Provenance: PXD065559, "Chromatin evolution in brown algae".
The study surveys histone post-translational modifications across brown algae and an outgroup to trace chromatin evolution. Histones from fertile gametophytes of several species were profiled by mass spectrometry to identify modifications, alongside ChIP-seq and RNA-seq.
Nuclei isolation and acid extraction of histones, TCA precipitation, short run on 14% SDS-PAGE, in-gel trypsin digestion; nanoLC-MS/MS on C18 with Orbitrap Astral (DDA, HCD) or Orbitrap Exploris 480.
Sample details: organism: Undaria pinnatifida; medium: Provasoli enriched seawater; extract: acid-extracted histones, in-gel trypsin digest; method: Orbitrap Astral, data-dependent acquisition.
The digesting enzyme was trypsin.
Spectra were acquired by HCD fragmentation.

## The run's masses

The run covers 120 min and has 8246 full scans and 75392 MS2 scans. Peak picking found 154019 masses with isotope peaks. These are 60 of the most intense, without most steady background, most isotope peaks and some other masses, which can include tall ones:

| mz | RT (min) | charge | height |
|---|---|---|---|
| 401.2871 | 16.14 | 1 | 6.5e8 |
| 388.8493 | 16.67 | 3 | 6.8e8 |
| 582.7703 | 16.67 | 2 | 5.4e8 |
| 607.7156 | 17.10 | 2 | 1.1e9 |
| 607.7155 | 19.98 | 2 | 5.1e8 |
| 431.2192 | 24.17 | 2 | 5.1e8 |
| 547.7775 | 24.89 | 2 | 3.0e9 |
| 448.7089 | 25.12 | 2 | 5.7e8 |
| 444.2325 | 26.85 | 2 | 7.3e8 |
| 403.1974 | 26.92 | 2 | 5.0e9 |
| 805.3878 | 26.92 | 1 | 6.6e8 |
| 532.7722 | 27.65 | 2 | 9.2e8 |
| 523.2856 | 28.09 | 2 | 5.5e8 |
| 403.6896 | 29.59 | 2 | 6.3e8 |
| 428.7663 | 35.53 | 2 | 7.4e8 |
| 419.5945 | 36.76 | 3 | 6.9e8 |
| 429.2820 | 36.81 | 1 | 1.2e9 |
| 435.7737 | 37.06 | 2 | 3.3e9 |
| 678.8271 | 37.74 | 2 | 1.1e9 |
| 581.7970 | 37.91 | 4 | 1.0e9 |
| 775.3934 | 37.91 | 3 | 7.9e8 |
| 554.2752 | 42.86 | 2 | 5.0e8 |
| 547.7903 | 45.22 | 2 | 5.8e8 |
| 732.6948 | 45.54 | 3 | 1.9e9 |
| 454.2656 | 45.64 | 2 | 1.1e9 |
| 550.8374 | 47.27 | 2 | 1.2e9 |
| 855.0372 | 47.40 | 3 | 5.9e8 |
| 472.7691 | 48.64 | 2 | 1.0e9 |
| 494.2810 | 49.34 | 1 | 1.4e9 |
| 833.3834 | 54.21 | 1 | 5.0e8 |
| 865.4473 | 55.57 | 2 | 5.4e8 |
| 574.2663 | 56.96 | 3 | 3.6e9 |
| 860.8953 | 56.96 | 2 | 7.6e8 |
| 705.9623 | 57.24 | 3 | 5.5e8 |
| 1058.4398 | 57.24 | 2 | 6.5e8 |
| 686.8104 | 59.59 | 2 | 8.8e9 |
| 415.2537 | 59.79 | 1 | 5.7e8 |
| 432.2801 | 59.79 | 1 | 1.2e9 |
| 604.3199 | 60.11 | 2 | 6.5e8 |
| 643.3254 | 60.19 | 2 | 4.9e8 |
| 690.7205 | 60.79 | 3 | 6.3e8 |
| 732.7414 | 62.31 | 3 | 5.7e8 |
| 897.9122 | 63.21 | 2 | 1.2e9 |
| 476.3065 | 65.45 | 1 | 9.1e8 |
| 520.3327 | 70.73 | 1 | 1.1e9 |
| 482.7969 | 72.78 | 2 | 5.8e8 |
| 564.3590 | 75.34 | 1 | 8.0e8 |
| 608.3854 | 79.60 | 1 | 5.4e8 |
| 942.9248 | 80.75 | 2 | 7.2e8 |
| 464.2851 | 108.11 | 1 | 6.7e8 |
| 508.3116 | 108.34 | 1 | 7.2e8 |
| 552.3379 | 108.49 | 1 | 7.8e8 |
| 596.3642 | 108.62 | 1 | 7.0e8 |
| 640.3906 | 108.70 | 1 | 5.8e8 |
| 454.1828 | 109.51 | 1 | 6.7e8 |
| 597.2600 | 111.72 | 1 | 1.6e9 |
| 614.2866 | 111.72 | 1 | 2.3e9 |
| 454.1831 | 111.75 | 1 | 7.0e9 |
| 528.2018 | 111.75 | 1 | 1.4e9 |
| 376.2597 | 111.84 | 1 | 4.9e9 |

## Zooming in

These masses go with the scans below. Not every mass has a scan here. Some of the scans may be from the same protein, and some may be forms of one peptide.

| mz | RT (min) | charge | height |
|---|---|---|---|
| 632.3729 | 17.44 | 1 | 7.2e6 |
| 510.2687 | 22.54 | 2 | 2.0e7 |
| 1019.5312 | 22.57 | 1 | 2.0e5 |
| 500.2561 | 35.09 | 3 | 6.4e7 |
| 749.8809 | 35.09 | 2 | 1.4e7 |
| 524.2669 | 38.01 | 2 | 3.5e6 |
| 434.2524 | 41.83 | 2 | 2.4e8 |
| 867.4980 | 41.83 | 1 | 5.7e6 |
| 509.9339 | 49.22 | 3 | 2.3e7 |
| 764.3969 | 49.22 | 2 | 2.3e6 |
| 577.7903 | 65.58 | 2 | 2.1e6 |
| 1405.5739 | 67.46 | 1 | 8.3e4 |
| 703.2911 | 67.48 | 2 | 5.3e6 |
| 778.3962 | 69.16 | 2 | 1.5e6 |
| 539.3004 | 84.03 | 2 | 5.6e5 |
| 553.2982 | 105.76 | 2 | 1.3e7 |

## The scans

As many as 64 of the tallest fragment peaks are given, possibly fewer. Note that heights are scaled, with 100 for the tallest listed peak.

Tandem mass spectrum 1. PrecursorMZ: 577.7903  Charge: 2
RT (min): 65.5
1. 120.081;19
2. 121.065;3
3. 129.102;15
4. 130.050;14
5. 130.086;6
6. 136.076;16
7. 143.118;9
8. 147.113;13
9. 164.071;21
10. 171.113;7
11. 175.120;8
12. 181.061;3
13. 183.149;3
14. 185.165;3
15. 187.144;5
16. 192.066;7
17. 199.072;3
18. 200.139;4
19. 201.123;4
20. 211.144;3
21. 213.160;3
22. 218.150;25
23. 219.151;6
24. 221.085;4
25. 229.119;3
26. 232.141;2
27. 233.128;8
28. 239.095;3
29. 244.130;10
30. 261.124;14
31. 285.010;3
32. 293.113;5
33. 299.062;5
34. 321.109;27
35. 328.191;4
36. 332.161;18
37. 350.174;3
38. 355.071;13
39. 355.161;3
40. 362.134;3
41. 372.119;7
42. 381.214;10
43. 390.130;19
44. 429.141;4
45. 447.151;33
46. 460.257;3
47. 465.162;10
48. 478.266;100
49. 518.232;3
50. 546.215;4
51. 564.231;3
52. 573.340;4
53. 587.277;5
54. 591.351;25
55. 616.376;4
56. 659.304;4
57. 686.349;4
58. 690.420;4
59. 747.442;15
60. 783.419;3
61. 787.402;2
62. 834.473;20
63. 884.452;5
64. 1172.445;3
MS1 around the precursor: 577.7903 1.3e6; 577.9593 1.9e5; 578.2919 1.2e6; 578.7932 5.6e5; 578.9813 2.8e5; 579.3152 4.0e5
Peak identities:
- 129.102: y(1)-H2O
- 130.086: y(1)-NH3
- 136.076: Imm-Y
- 147.113: y(1)
- 164.071: a(1)
- 183.149: internal IP-CO
- 185.165: internal VI-CO
- 192.066: b(1)
- 200.139: y(2)-H2O
- 201.123: y(2)-NH3
- 211.144: internal IP
- 213.160: internal VI
- 218.150: y(2)
- 233.128: internal PY-CO
- 244.130: internal SGV
- 261.124: internal PY
- 293.113: a(2)
- 321.109: b(2)
- 332.161: internal PYA
- 381.214: y(3)
- 390.130: b(3)-H2O
- 447.151: b(4)-H2O
- 460.257: y(4)-H2O
- 465.162: b(4)
- 478.266: y(4)
- 546.215: b(5)-H2O
- 564.231: b(5)
- 591.351: y(5)
- 659.304: b(6)-H2O
- 690.420: y(6)
- 747.442: y(7)
- 834.473: y(8)
Top hit: (fo)-YESGVIPYAK [0.90]

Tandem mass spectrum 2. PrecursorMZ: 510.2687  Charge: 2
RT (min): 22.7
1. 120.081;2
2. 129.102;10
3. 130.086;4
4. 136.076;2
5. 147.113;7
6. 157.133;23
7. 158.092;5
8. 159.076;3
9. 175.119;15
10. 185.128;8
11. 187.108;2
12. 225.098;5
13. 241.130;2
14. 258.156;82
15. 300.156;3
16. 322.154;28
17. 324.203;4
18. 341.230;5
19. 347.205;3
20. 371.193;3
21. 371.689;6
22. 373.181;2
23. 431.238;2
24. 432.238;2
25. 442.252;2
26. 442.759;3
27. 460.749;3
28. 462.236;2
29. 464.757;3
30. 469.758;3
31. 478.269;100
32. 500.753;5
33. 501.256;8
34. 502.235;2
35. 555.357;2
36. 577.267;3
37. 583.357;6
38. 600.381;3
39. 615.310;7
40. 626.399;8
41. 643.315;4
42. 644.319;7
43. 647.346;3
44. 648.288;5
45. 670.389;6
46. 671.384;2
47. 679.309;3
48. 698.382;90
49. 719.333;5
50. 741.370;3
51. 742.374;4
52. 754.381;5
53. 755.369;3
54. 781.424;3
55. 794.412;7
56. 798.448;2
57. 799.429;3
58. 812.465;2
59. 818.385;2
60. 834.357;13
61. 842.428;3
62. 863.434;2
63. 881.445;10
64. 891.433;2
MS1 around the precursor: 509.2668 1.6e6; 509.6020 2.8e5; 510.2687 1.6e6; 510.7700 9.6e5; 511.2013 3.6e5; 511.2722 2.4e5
Peak identities:
- 157.133: a(2)
- 158.092: y(1)-NH3
- 175.119: y(1)
- 185.128: b(2)
- 258.156: y(2)-CH4SO
- 322.154: y(2)
- 324.203: b(3)-NH3
- 341.230: b(3)
- 373.181: y(3)-CH4SO
- 478.269: precursor-CH4SO++
- 555.357: a(5)
- 583.357: b(5)
- 615.310: y(5)-CH4SO
- 670.389: a(6)
- 679.309: y(5)
- 698.382: b(6)
- 781.424: b(7)-CH4SO
- 818.385: y(6)-NH3
Top hit: ALRLEDM(ox)R [0.98]

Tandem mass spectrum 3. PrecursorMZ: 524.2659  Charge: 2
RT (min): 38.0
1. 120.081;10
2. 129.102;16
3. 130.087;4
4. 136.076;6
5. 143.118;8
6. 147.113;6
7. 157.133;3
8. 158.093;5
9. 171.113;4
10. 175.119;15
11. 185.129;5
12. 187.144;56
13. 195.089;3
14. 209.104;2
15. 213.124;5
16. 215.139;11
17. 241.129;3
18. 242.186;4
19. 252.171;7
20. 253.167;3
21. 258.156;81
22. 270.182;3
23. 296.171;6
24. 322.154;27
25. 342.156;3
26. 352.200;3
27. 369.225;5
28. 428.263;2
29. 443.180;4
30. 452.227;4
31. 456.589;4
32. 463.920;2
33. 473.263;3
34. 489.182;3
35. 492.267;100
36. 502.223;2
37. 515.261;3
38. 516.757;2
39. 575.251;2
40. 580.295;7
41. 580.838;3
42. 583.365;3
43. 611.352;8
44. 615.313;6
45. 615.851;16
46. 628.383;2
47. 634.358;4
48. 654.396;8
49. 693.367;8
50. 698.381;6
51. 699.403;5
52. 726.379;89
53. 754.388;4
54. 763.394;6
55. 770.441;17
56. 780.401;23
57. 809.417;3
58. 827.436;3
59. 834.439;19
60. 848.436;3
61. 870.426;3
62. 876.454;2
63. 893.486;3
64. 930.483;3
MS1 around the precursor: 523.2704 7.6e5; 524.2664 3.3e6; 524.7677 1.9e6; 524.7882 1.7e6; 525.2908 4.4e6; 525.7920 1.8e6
Compared with scan 2, this peptide measures about 27.99 Da heavier. Recurring here: scan 2's y(1) and y(2). Shifted by that mass: that scan's b(2) to 213.124, b(3) to 369.225, b(5) to 611.352, b(6) to 726.379.
Peak identities:
- 158.093: y(1)-NH3
- 175.119: y(1)
- 185.129: a(2)
- 213.124: b(2)
- 258.156: y(2)-CH4SO
- 322.154: y(2)
- 352.200: b(3)-NH3
- 369.225: b(3)
- 492.267: precursor-CH4SO++
- 502.223: y(4)-CH4SO
- 515.261: precursor-H2O++
- 611.352: b(5)
- 615.313: y(5)-CH4SO
- 698.381: a(6)
- 726.379: b(6)
- 809.417: b(7)-CH4SO
- 930.483: y(7)-H2O
Top hit: (fo)-ALRLEDM(ox)R [0.80]

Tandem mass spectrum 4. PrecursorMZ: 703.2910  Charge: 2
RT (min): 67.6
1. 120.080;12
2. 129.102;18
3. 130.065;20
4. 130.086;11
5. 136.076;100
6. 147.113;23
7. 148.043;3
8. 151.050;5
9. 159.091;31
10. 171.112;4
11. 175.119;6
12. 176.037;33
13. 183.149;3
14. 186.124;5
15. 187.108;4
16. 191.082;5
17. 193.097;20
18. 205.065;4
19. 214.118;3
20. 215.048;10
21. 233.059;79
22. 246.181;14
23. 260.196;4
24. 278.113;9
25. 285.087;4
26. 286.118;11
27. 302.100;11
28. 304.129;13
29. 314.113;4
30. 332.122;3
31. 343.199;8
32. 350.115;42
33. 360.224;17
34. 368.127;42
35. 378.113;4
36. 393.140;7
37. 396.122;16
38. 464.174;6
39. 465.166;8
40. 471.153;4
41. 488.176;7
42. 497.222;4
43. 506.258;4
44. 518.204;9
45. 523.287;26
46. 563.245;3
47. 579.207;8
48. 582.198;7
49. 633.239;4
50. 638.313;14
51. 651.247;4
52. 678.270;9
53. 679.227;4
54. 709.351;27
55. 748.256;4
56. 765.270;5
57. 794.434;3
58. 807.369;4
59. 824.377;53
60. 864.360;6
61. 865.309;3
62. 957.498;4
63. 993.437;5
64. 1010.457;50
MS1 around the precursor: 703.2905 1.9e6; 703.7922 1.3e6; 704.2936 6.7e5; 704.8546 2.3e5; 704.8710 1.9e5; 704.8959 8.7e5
Peak identities:
- 129.102: y(1)-H2O
- 130.086: y(1)-NH3
- 136.076: Imm-Y
- 147.113: y(1)
- 148.043: a(1)
- 159.091: Imm-W
- 176.037: b(1)
- 186.124: internal NV-CO
- 205.065: a(2)
- 214.118: internal NV
- 215.048: b(2)-H2O
- 233.059: b(2)
- 246.181: y(2)
- 278.113: internal YN
- 302.100: internal DAD
- 332.122: b(3)-CH4SO
- 343.199: y(3)-NH3
- 360.224: y(3)
- 368.127: a(3)
- 378.113: b(3)-H2O
- 393.140: internal DYN
- 396.122: b(3)
- 464.174: internal ADYN
- 488.176: internal WDAD
- 497.222: y(8)-NH3++
- 506.258: y(4)-NH3
- 518.204: b(4)-CH4SO
- 523.287: y(4)
- 582.198: b(4)
- 638.313: y(5)
- 709.351: y(6)
- 824.377: y(7)
- 993.437: y(8)-NH3
- 1010.457: y(8)
Top hit: (fo)-M(ox)GYWDADYNVK [0.90]

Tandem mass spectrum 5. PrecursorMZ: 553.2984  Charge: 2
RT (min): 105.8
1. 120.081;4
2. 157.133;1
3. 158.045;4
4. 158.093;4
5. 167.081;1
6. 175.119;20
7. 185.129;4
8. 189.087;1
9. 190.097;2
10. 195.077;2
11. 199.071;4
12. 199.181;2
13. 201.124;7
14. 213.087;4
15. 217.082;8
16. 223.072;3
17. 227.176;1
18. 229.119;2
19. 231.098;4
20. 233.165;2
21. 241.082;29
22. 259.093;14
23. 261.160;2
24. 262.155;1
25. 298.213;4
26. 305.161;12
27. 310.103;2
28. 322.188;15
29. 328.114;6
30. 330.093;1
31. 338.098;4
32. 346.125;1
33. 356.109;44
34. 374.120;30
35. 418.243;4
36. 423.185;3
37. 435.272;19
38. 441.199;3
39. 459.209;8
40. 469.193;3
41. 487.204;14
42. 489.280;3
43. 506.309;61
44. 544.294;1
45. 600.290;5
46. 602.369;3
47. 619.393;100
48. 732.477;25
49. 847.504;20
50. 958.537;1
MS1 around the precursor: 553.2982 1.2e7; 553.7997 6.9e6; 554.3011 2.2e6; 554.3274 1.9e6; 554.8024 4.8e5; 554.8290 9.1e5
Peak identities:
- 120.081: Imm-F
- 157.133: internal LA-CO
- 158.045: b(1)
- 158.093: y(1)-NH3
- 175.119: y(1)
- 185.129: internal LA
- 189.087: internal TD-CO
- 199.071: internal TD-H2O
- 199.181: internal IL-CO
- 201.124: internal DI-CO
- 217.082: internal TD
- 227.176: internal IL
- 229.119: internal DI
- 231.098: a(2)
- 233.165: internal LF-CO
- 241.082: b(2)-H2O
- 259.093: b(2)
- 261.160: internal LF
- 298.213: internal ILA
- 305.161: y(2)-NH3
- 322.188: y(2)
- 346.125: a(3)
- 356.109: b(3)-H2O
- 374.120: b(3)
- 418.243: y(3)-NH3
- 435.272: y(3)
- 459.209: a(4)
- 469.193: b(4)-H2O
- 487.204: b(4)
- 489.280: y(4)-NH3
- 506.309: y(4)
- 544.294: precursor-H2O++
- 600.290: b(5)
- 602.369: y(5)-NH3
- 619.393: y(5)
- 732.477: y(6)
- 847.504: y(7)
Top hit: (fo)-ETDILALFR [0.90]

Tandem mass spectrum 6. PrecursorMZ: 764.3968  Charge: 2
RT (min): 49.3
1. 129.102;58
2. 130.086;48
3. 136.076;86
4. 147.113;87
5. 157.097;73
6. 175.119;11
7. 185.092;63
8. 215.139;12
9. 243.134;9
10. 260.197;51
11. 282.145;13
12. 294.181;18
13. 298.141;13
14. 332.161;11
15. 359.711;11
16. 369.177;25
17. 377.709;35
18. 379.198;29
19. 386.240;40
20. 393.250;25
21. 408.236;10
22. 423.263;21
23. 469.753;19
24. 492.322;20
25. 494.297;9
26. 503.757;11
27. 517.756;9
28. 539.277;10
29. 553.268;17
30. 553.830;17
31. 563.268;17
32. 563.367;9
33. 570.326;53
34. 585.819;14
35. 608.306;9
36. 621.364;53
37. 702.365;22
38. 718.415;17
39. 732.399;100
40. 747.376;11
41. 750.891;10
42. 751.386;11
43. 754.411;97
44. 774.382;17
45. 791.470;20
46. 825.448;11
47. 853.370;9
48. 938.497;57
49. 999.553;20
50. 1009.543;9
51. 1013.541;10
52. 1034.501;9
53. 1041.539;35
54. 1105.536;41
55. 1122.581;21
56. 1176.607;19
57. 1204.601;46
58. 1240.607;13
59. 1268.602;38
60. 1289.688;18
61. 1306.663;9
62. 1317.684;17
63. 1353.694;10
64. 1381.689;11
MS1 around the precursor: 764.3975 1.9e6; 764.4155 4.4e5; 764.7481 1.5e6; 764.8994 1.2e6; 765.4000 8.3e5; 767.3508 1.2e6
Peak identities:
- 129.102: y(1)-H2O
- 130.086: y(1)-NH3
- 136.076: Imm-Y
- 147.113: y(1)
- 215.139: a(2)
- 243.134: b(2)
- 260.197: y(2)
- 332.161: internal PYA
- 377.709: y(6)++
- 423.263: y(3)
- 494.297: y(4)
- 517.756: b(8)++
- 553.268: b(9)++
- 585.819: y(9)++
- 608.306: internal PYAYL
- 732.399: precursor-CH4SO++
- 754.411: y(6)
- 774.382: b(6)
- 1034.501: b(8)
- 1041.539: b(9)-CH4SO
- 1105.536: b(9)
- 1204.601: b(10)-CH4SO
- 1240.607: a(10)
- 1268.602: b(10)
- 1317.684: b(11)-CH4SO
- 1353.694: a(11)
- 1381.689: b(11)
Top hit: LEDM(ox)RIPYAYLK [0.99]

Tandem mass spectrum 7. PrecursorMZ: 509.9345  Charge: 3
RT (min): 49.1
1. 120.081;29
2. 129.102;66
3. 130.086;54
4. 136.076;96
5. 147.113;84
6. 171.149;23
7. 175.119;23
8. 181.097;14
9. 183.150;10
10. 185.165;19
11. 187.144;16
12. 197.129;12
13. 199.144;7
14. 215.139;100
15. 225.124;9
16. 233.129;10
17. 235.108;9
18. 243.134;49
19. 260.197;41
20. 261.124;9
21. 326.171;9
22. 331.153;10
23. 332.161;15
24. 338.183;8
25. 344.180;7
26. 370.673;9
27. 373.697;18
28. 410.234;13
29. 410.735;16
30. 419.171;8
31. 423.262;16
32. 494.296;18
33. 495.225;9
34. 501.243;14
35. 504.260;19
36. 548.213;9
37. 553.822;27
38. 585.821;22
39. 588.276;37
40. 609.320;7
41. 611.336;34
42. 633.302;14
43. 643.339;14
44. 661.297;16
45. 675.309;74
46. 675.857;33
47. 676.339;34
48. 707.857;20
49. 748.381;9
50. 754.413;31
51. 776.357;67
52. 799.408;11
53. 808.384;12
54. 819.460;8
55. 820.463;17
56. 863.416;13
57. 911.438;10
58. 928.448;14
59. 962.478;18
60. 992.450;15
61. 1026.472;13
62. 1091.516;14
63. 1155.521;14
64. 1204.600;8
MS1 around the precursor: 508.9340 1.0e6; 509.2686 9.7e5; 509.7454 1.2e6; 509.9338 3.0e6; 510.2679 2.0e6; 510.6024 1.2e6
Same neutral mass as scan 6, in a different charge state and at about the same time. Shared peaks include that scan's b(2), y(1), y(2), y(3), y(4), y(6) and y(9)++.
Peak identities:
- 129.102: y(1)-H2O
- 130.086: y(1)-NH3
- 136.076: Imm-Y
- 147.113: y(1)
- 215.139: a(2)
- 225.124: b(2)-H2O
- 233.129: internal PY-CO
- 235.108: internal YA
- 243.134: b(2)
- 260.197: y(2)
- 261.124: internal PY
- 331.153: b(5)++
- 332.161: internal PYA
- 419.171: internal DM(ox)R
- 423.262: y(3)
- 494.296: y(4)
- 495.225: internal PYAY
- 504.260: precursor-NH3+++
- 548.213: internal EDM(ox)R
- 553.822: y(9)-CH4SO++
- 585.821: y(9)++
- 611.336: y(10)-CH4SO++
- 633.302: a(5)
- 643.339: y(10)++
- 661.297: b(5)
- 675.857: y(11)-CH4SO++
- 707.857: y(11)++
- 754.413: y(6)
- 1204.600: b(10)-CH4SO
Top hit: LEDM(ox)RIPYAYLK [0.99]

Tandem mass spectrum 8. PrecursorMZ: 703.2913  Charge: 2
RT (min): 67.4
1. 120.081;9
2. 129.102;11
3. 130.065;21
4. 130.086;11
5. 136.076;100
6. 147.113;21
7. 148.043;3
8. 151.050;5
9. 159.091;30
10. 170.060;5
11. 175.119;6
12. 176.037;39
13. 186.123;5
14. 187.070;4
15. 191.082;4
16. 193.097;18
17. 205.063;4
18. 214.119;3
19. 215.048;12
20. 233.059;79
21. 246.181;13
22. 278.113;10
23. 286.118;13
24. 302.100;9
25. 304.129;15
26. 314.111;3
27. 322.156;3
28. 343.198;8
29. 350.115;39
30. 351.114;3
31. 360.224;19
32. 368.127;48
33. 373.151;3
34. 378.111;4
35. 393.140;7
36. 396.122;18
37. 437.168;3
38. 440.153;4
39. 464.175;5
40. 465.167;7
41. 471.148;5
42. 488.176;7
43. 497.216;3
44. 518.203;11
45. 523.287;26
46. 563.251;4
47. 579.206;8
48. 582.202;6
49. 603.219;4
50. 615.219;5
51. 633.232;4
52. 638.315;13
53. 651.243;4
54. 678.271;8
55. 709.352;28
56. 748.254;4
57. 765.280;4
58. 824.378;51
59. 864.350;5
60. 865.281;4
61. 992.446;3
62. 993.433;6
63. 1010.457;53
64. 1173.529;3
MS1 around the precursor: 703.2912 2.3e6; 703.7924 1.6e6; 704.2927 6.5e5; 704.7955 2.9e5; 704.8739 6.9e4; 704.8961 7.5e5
The same precursor as scan 4 and at about the same time. Recurring here: that scan's y(1), y(2), y(3), y(4), y(5), y(6), y(7) and y(8).
Peak identities:
- 129.102: y(1)-H2O
- 130.086: y(1)-NH3
- 136.076: Imm-Y
- 147.113: y(1)
- 148.043: a(1)
- 159.091: Imm-W
- 176.037: b(1)
- 186.123: internal NV-CO
- 187.070: internal DA
- 205.063: a(2)
- 214.119: internal NV
- 215.048: b(2)-H2O
- 233.059: b(2)
- 246.181: y(2)
- 278.113: internal YN
- 302.100: internal DAD
- 343.198: y(3)-NH3
- 360.224: y(3)
- 368.127: a(3)
- 373.151: internal WDA
- 378.111: b(3)-H2O
- 393.140: internal DYN
- 396.122: b(3)
- 464.175: internal ADYN
- 488.176: internal WDAD
- 497.216: y(8)-NH3++
- 518.203: b(4)-CH4SO
- 523.287: y(4)
- 582.202: b(4)
- 633.232: b(5)-CH4SO
- 638.315: y(5)
- 709.352: y(6)
- 824.378: y(7)
- 865.281: b(7)-H2O
- 992.446: y(8)-H2O
- 993.433: y(8)-NH3
- 1010.457: y(8)
- 1173.529: y(9)
Top hit: (fo)-M(ox)GYWDADYNVK [0.85]

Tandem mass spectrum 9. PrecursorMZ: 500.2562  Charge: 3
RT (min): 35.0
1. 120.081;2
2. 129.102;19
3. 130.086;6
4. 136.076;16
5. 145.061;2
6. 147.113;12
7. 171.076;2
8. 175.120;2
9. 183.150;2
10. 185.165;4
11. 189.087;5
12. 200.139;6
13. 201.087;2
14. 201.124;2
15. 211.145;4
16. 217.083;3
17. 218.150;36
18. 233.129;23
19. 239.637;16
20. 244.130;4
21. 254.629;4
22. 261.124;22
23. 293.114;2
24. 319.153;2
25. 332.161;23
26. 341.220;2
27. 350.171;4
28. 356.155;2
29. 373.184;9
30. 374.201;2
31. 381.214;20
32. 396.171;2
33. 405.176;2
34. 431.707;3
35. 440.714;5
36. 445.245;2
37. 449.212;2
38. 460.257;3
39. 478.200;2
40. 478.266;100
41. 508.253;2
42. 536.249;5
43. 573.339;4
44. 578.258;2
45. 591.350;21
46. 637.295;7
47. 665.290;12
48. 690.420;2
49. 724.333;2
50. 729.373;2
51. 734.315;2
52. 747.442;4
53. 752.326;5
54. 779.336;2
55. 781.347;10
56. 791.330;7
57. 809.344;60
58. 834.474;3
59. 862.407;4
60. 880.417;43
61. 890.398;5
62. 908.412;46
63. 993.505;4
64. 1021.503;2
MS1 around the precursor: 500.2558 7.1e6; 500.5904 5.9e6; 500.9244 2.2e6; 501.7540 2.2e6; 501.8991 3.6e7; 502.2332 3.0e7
Relative to scan 1, the neutral mass is about 344.18 Da heavier. The peaks in common include that scan's y(1), y(2), y(3), y(4), y(5), y(6), y(7) and y(8). Shifted by that mass: scan 1's b(1) to 536.249 (b(4) here), b(2) to 665.290 (b(5) here), b(4) to 809.344 (b(7) here), b(5) to 908.412 (b(8) here).
Peak identities:
- 129.102: y(1)-H2O
- 130.086: y(1)-NH3
- 136.076: Imm-Y
- 145.061: internal SG
- 147.113: y(1)
- 183.150: internal IP-CO
- 189.087: a(2)
- 200.139: y(2)-H2O
- 201.124: y(2)-NH3
- 211.145: internal IP
- 217.083: b(2)
- 218.150: y(2)
- 233.129: internal PY-CO
- 239.637: y(4)++
- 244.130: internal SGV
- 261.124: internal PY
- 293.114: internal YE
- 332.161: internal PYA
- 356.155: b(3)-NH3
- 373.184: b(3)
- 381.214: y(3)
- 396.171: b(7)-H2O++
- 405.176: b(7)++
- 445.245: internal IPYA
- 449.212: internal ERY
- 460.257: y(4)-H2O
- 478.266: y(4)
- 508.253: a(4)
- 536.249: b(4)
- 578.258: internal ERYE
- 591.350: y(5)
- 637.295: a(5)
- 665.290: b(5)
- 690.420: y(6)
- 734.315: b(6)-H2O
- 747.442: y(7)
- 752.326: b(6)
- 781.347: a(7)
- 791.330: b(7)-H2O
- 809.344: b(7)
- 834.474: y(8)
- 880.417: a(8)
- 890.398: b(8)-H2O
- 908.412: b(8)
- 993.505: a(9)
- 1021.503: b(9)
Top hit: SERYESGVIPYAK [0.99]

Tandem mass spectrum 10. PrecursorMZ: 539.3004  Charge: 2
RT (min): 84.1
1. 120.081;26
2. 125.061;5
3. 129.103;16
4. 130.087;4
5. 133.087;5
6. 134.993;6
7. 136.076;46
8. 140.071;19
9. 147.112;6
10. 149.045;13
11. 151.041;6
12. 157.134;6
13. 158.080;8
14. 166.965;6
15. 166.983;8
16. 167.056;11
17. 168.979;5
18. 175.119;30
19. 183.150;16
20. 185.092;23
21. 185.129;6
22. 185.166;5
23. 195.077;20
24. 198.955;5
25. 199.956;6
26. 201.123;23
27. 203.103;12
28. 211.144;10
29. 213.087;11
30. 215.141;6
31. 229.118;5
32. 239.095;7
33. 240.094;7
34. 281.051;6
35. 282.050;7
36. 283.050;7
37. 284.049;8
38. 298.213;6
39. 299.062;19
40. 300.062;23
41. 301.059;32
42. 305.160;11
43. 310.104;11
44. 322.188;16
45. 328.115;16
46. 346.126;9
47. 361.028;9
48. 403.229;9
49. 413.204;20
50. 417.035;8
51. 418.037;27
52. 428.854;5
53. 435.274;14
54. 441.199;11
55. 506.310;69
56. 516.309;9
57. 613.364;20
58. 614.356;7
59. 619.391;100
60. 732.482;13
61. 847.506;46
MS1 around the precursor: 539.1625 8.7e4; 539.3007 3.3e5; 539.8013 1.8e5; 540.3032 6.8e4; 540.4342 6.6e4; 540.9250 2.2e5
Against scan 5, this peptide measures about 28.00 Da lighter. Recurring here: that scan's y(1), y(2), y(3), y(4), y(5), y(6) and y(7). Moved by the same mass: that scan's b(3) to 346.126.
Peak identities:
- 120.081: Imm-F
- 157.134: internal LA-CO
- 175.119: y(1)
- 185.129: internal LA
- 201.123: internal DI-CO
- 203.103: a(2)
- 213.087: b(2)-H2O
- 229.118: internal DI
- 298.213: internal ILA
- 305.160: y(2)-NH3
- 322.188: y(2)
- 328.115: b(3)-H2O
- 346.126: b(3)
- 435.274: y(3)
- 441.199: b(4)-H2O
- 506.310: y(4)
- 619.391: y(5)
- 732.482: y(6)
- 847.506: y(7)
Top hit: ETDILALFR [0.99]

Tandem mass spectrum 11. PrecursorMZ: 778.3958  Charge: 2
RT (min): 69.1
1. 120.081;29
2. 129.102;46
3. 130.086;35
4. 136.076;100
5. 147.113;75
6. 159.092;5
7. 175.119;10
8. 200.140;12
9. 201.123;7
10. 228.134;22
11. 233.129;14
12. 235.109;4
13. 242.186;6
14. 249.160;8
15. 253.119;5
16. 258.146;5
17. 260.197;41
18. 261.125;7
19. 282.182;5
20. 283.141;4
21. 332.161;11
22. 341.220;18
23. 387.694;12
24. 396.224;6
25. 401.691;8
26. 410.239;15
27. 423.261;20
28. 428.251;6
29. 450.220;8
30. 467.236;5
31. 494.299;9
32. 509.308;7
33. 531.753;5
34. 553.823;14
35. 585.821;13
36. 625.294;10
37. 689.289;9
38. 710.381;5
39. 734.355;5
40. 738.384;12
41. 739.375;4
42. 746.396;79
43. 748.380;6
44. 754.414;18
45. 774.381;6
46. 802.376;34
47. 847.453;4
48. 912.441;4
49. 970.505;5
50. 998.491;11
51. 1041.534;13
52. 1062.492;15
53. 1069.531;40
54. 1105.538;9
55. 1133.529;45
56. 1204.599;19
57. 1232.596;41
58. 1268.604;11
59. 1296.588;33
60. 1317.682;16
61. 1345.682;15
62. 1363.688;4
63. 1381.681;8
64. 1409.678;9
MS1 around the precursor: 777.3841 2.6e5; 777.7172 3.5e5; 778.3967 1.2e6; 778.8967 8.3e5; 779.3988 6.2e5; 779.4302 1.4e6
Relative to scan 7, the neutral mass is about 28.00 Da heavier. Shared peaks include that scan's y(1), y(2), y(3), y(4), y(6) and y(9)++. Shifted by that mass: scan 7's b(5) to 689.289.
Peak identities:
- 129.102: y(1)-H2O
- 130.086: y(1)-NH3
- 136.076: Imm-Y
- 147.113: y(1)
- 233.129: internal PY-CO
- 235.109: internal YA
- 242.186: y(2)-H2O
- 253.119: b(2)-H2O
- 260.197: y(2)
- 261.125: internal PY
- 332.161: internal PYA
- 401.691: b(6)++
- 423.261: y(3)
- 450.220: b(7)++
- 494.299: y(4)
- 531.753: b(8)++
- 553.823: y(9)-CH4SO++
- 585.821: y(9)++
- 625.294: b(5)-CH4SO
- 689.289: b(5)
- 746.396: precursor-CH4SO++
- 754.414: y(6)
- 774.381: a(6)
- 802.376: b(6)
- 998.491: b(8)-CH4SO
- 1062.492: b(8)
- 1069.531: b(9)-CH4SO
- 1105.538: a(9)
- 1133.529: b(9)
- 1232.596: b(10)-CH4SO
- 1268.604: a(10)
- 1296.588: b(10)
- 1345.682: b(11)-CH4SO
- 1381.681: a(11)
- 1409.678: b(11)
Top hit: (fo)-LEDM(ox)RIPYAYLK [0.85]

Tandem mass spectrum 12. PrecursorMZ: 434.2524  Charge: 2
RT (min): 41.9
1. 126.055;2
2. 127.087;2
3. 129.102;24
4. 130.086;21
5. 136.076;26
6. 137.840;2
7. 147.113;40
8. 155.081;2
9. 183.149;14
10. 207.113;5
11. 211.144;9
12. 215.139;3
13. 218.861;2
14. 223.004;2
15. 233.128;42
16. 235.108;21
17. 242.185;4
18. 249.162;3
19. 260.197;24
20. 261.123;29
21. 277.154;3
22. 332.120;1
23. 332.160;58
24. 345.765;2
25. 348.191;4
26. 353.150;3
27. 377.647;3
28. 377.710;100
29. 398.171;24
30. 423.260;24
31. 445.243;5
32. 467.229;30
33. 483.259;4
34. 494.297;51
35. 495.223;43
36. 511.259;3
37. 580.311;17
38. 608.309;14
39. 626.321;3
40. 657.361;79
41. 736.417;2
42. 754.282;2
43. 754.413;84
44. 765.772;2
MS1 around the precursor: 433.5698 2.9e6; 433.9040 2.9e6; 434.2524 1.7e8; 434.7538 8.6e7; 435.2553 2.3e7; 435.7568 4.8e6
Relative to scan 6, the neutral mass is about 660.29 Da lighter. Shared peaks include that scan's y(1), y(2), y(3), y(4), y(6) and y(6)++. Moved by the same mass: scan 6's b(9) to 445.243 (b(4) here), b(10) to 608.309 (b(5) here).
Peak identities:
- 129.102: y(1)-H2O
- 130.086: y(1)-NH3
- 136.076: Imm-Y
- 147.113: y(1)
- 183.149: a(2)
- 207.113: internal YA-CO
- 211.144: b(2)
- 233.128: internal PY-CO
- 235.108: internal YA
- 242.185: y(2)-H2O
- 249.162: internal YL-CO
- 260.197: y(2)
- 261.123: internal PY
- 277.154: internal YL
- 332.160: internal PYA
- 348.191: internal AYL
- 377.710: y(6)++
- 398.171: internal YAY
- 423.260: y(3)
- 445.243: b(4)
- 494.297: y(4)
- 495.223: internal PYAY
- 580.311: a(5)
- 608.309: b(5)
- 657.361: y(5)
- 754.413: y(6)
Top hit: IPYAYLK [0.99]

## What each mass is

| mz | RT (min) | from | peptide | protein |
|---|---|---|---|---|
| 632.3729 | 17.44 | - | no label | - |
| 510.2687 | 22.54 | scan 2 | ALRLEDM(ox)R | rbcL |
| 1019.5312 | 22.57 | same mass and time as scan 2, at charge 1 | ALRLEDM(ox)R | rbcL |
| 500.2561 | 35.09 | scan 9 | SERYESGVIPYAK | rbcL |
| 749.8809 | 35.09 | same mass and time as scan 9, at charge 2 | SERYESGVIPYAK | rbcL |
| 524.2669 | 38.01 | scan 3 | (fo)-ALRLEDM(ox)R (uncertain) | rbcL, if the peptide is right |
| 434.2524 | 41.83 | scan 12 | IPYAYLK | rbcL |
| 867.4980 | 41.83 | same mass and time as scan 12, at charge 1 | IPYAYLK | rbcL |
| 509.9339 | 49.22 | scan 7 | LEDM(ox)RIPYAYLK | rbcL |
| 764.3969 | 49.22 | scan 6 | LEDM(ox)RIPYAYLK | rbcL |
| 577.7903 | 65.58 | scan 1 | (fo)-YESGVIPYAK | rbcL |
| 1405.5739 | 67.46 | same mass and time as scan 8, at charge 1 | (fo)-M(ox)GYWDADYNVK | rbcL |
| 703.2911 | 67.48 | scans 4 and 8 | (fo)-M(ox)GYWDADYNVK | rbcL |
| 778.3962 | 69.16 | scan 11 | (fo)-LEDM(ox)RIPYAYLK | rbcL |
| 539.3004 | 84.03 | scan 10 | ETDILALFR | rbcL |
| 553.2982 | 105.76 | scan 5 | (fo)-ETDILALFR | rbcL |

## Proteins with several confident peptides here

- Scans 1, 2, 4, 5, 6, 7, 8, 9, 10, 11 and 12: 7 peptides of Ribulose bisphosphate carboxylase large chain (rbcL, A0A6B7IIP2, Scytosiphon promiscuus). These scans cover residues 13-45 and 136-150 of its 488 residues. Scan 3 may belong here too.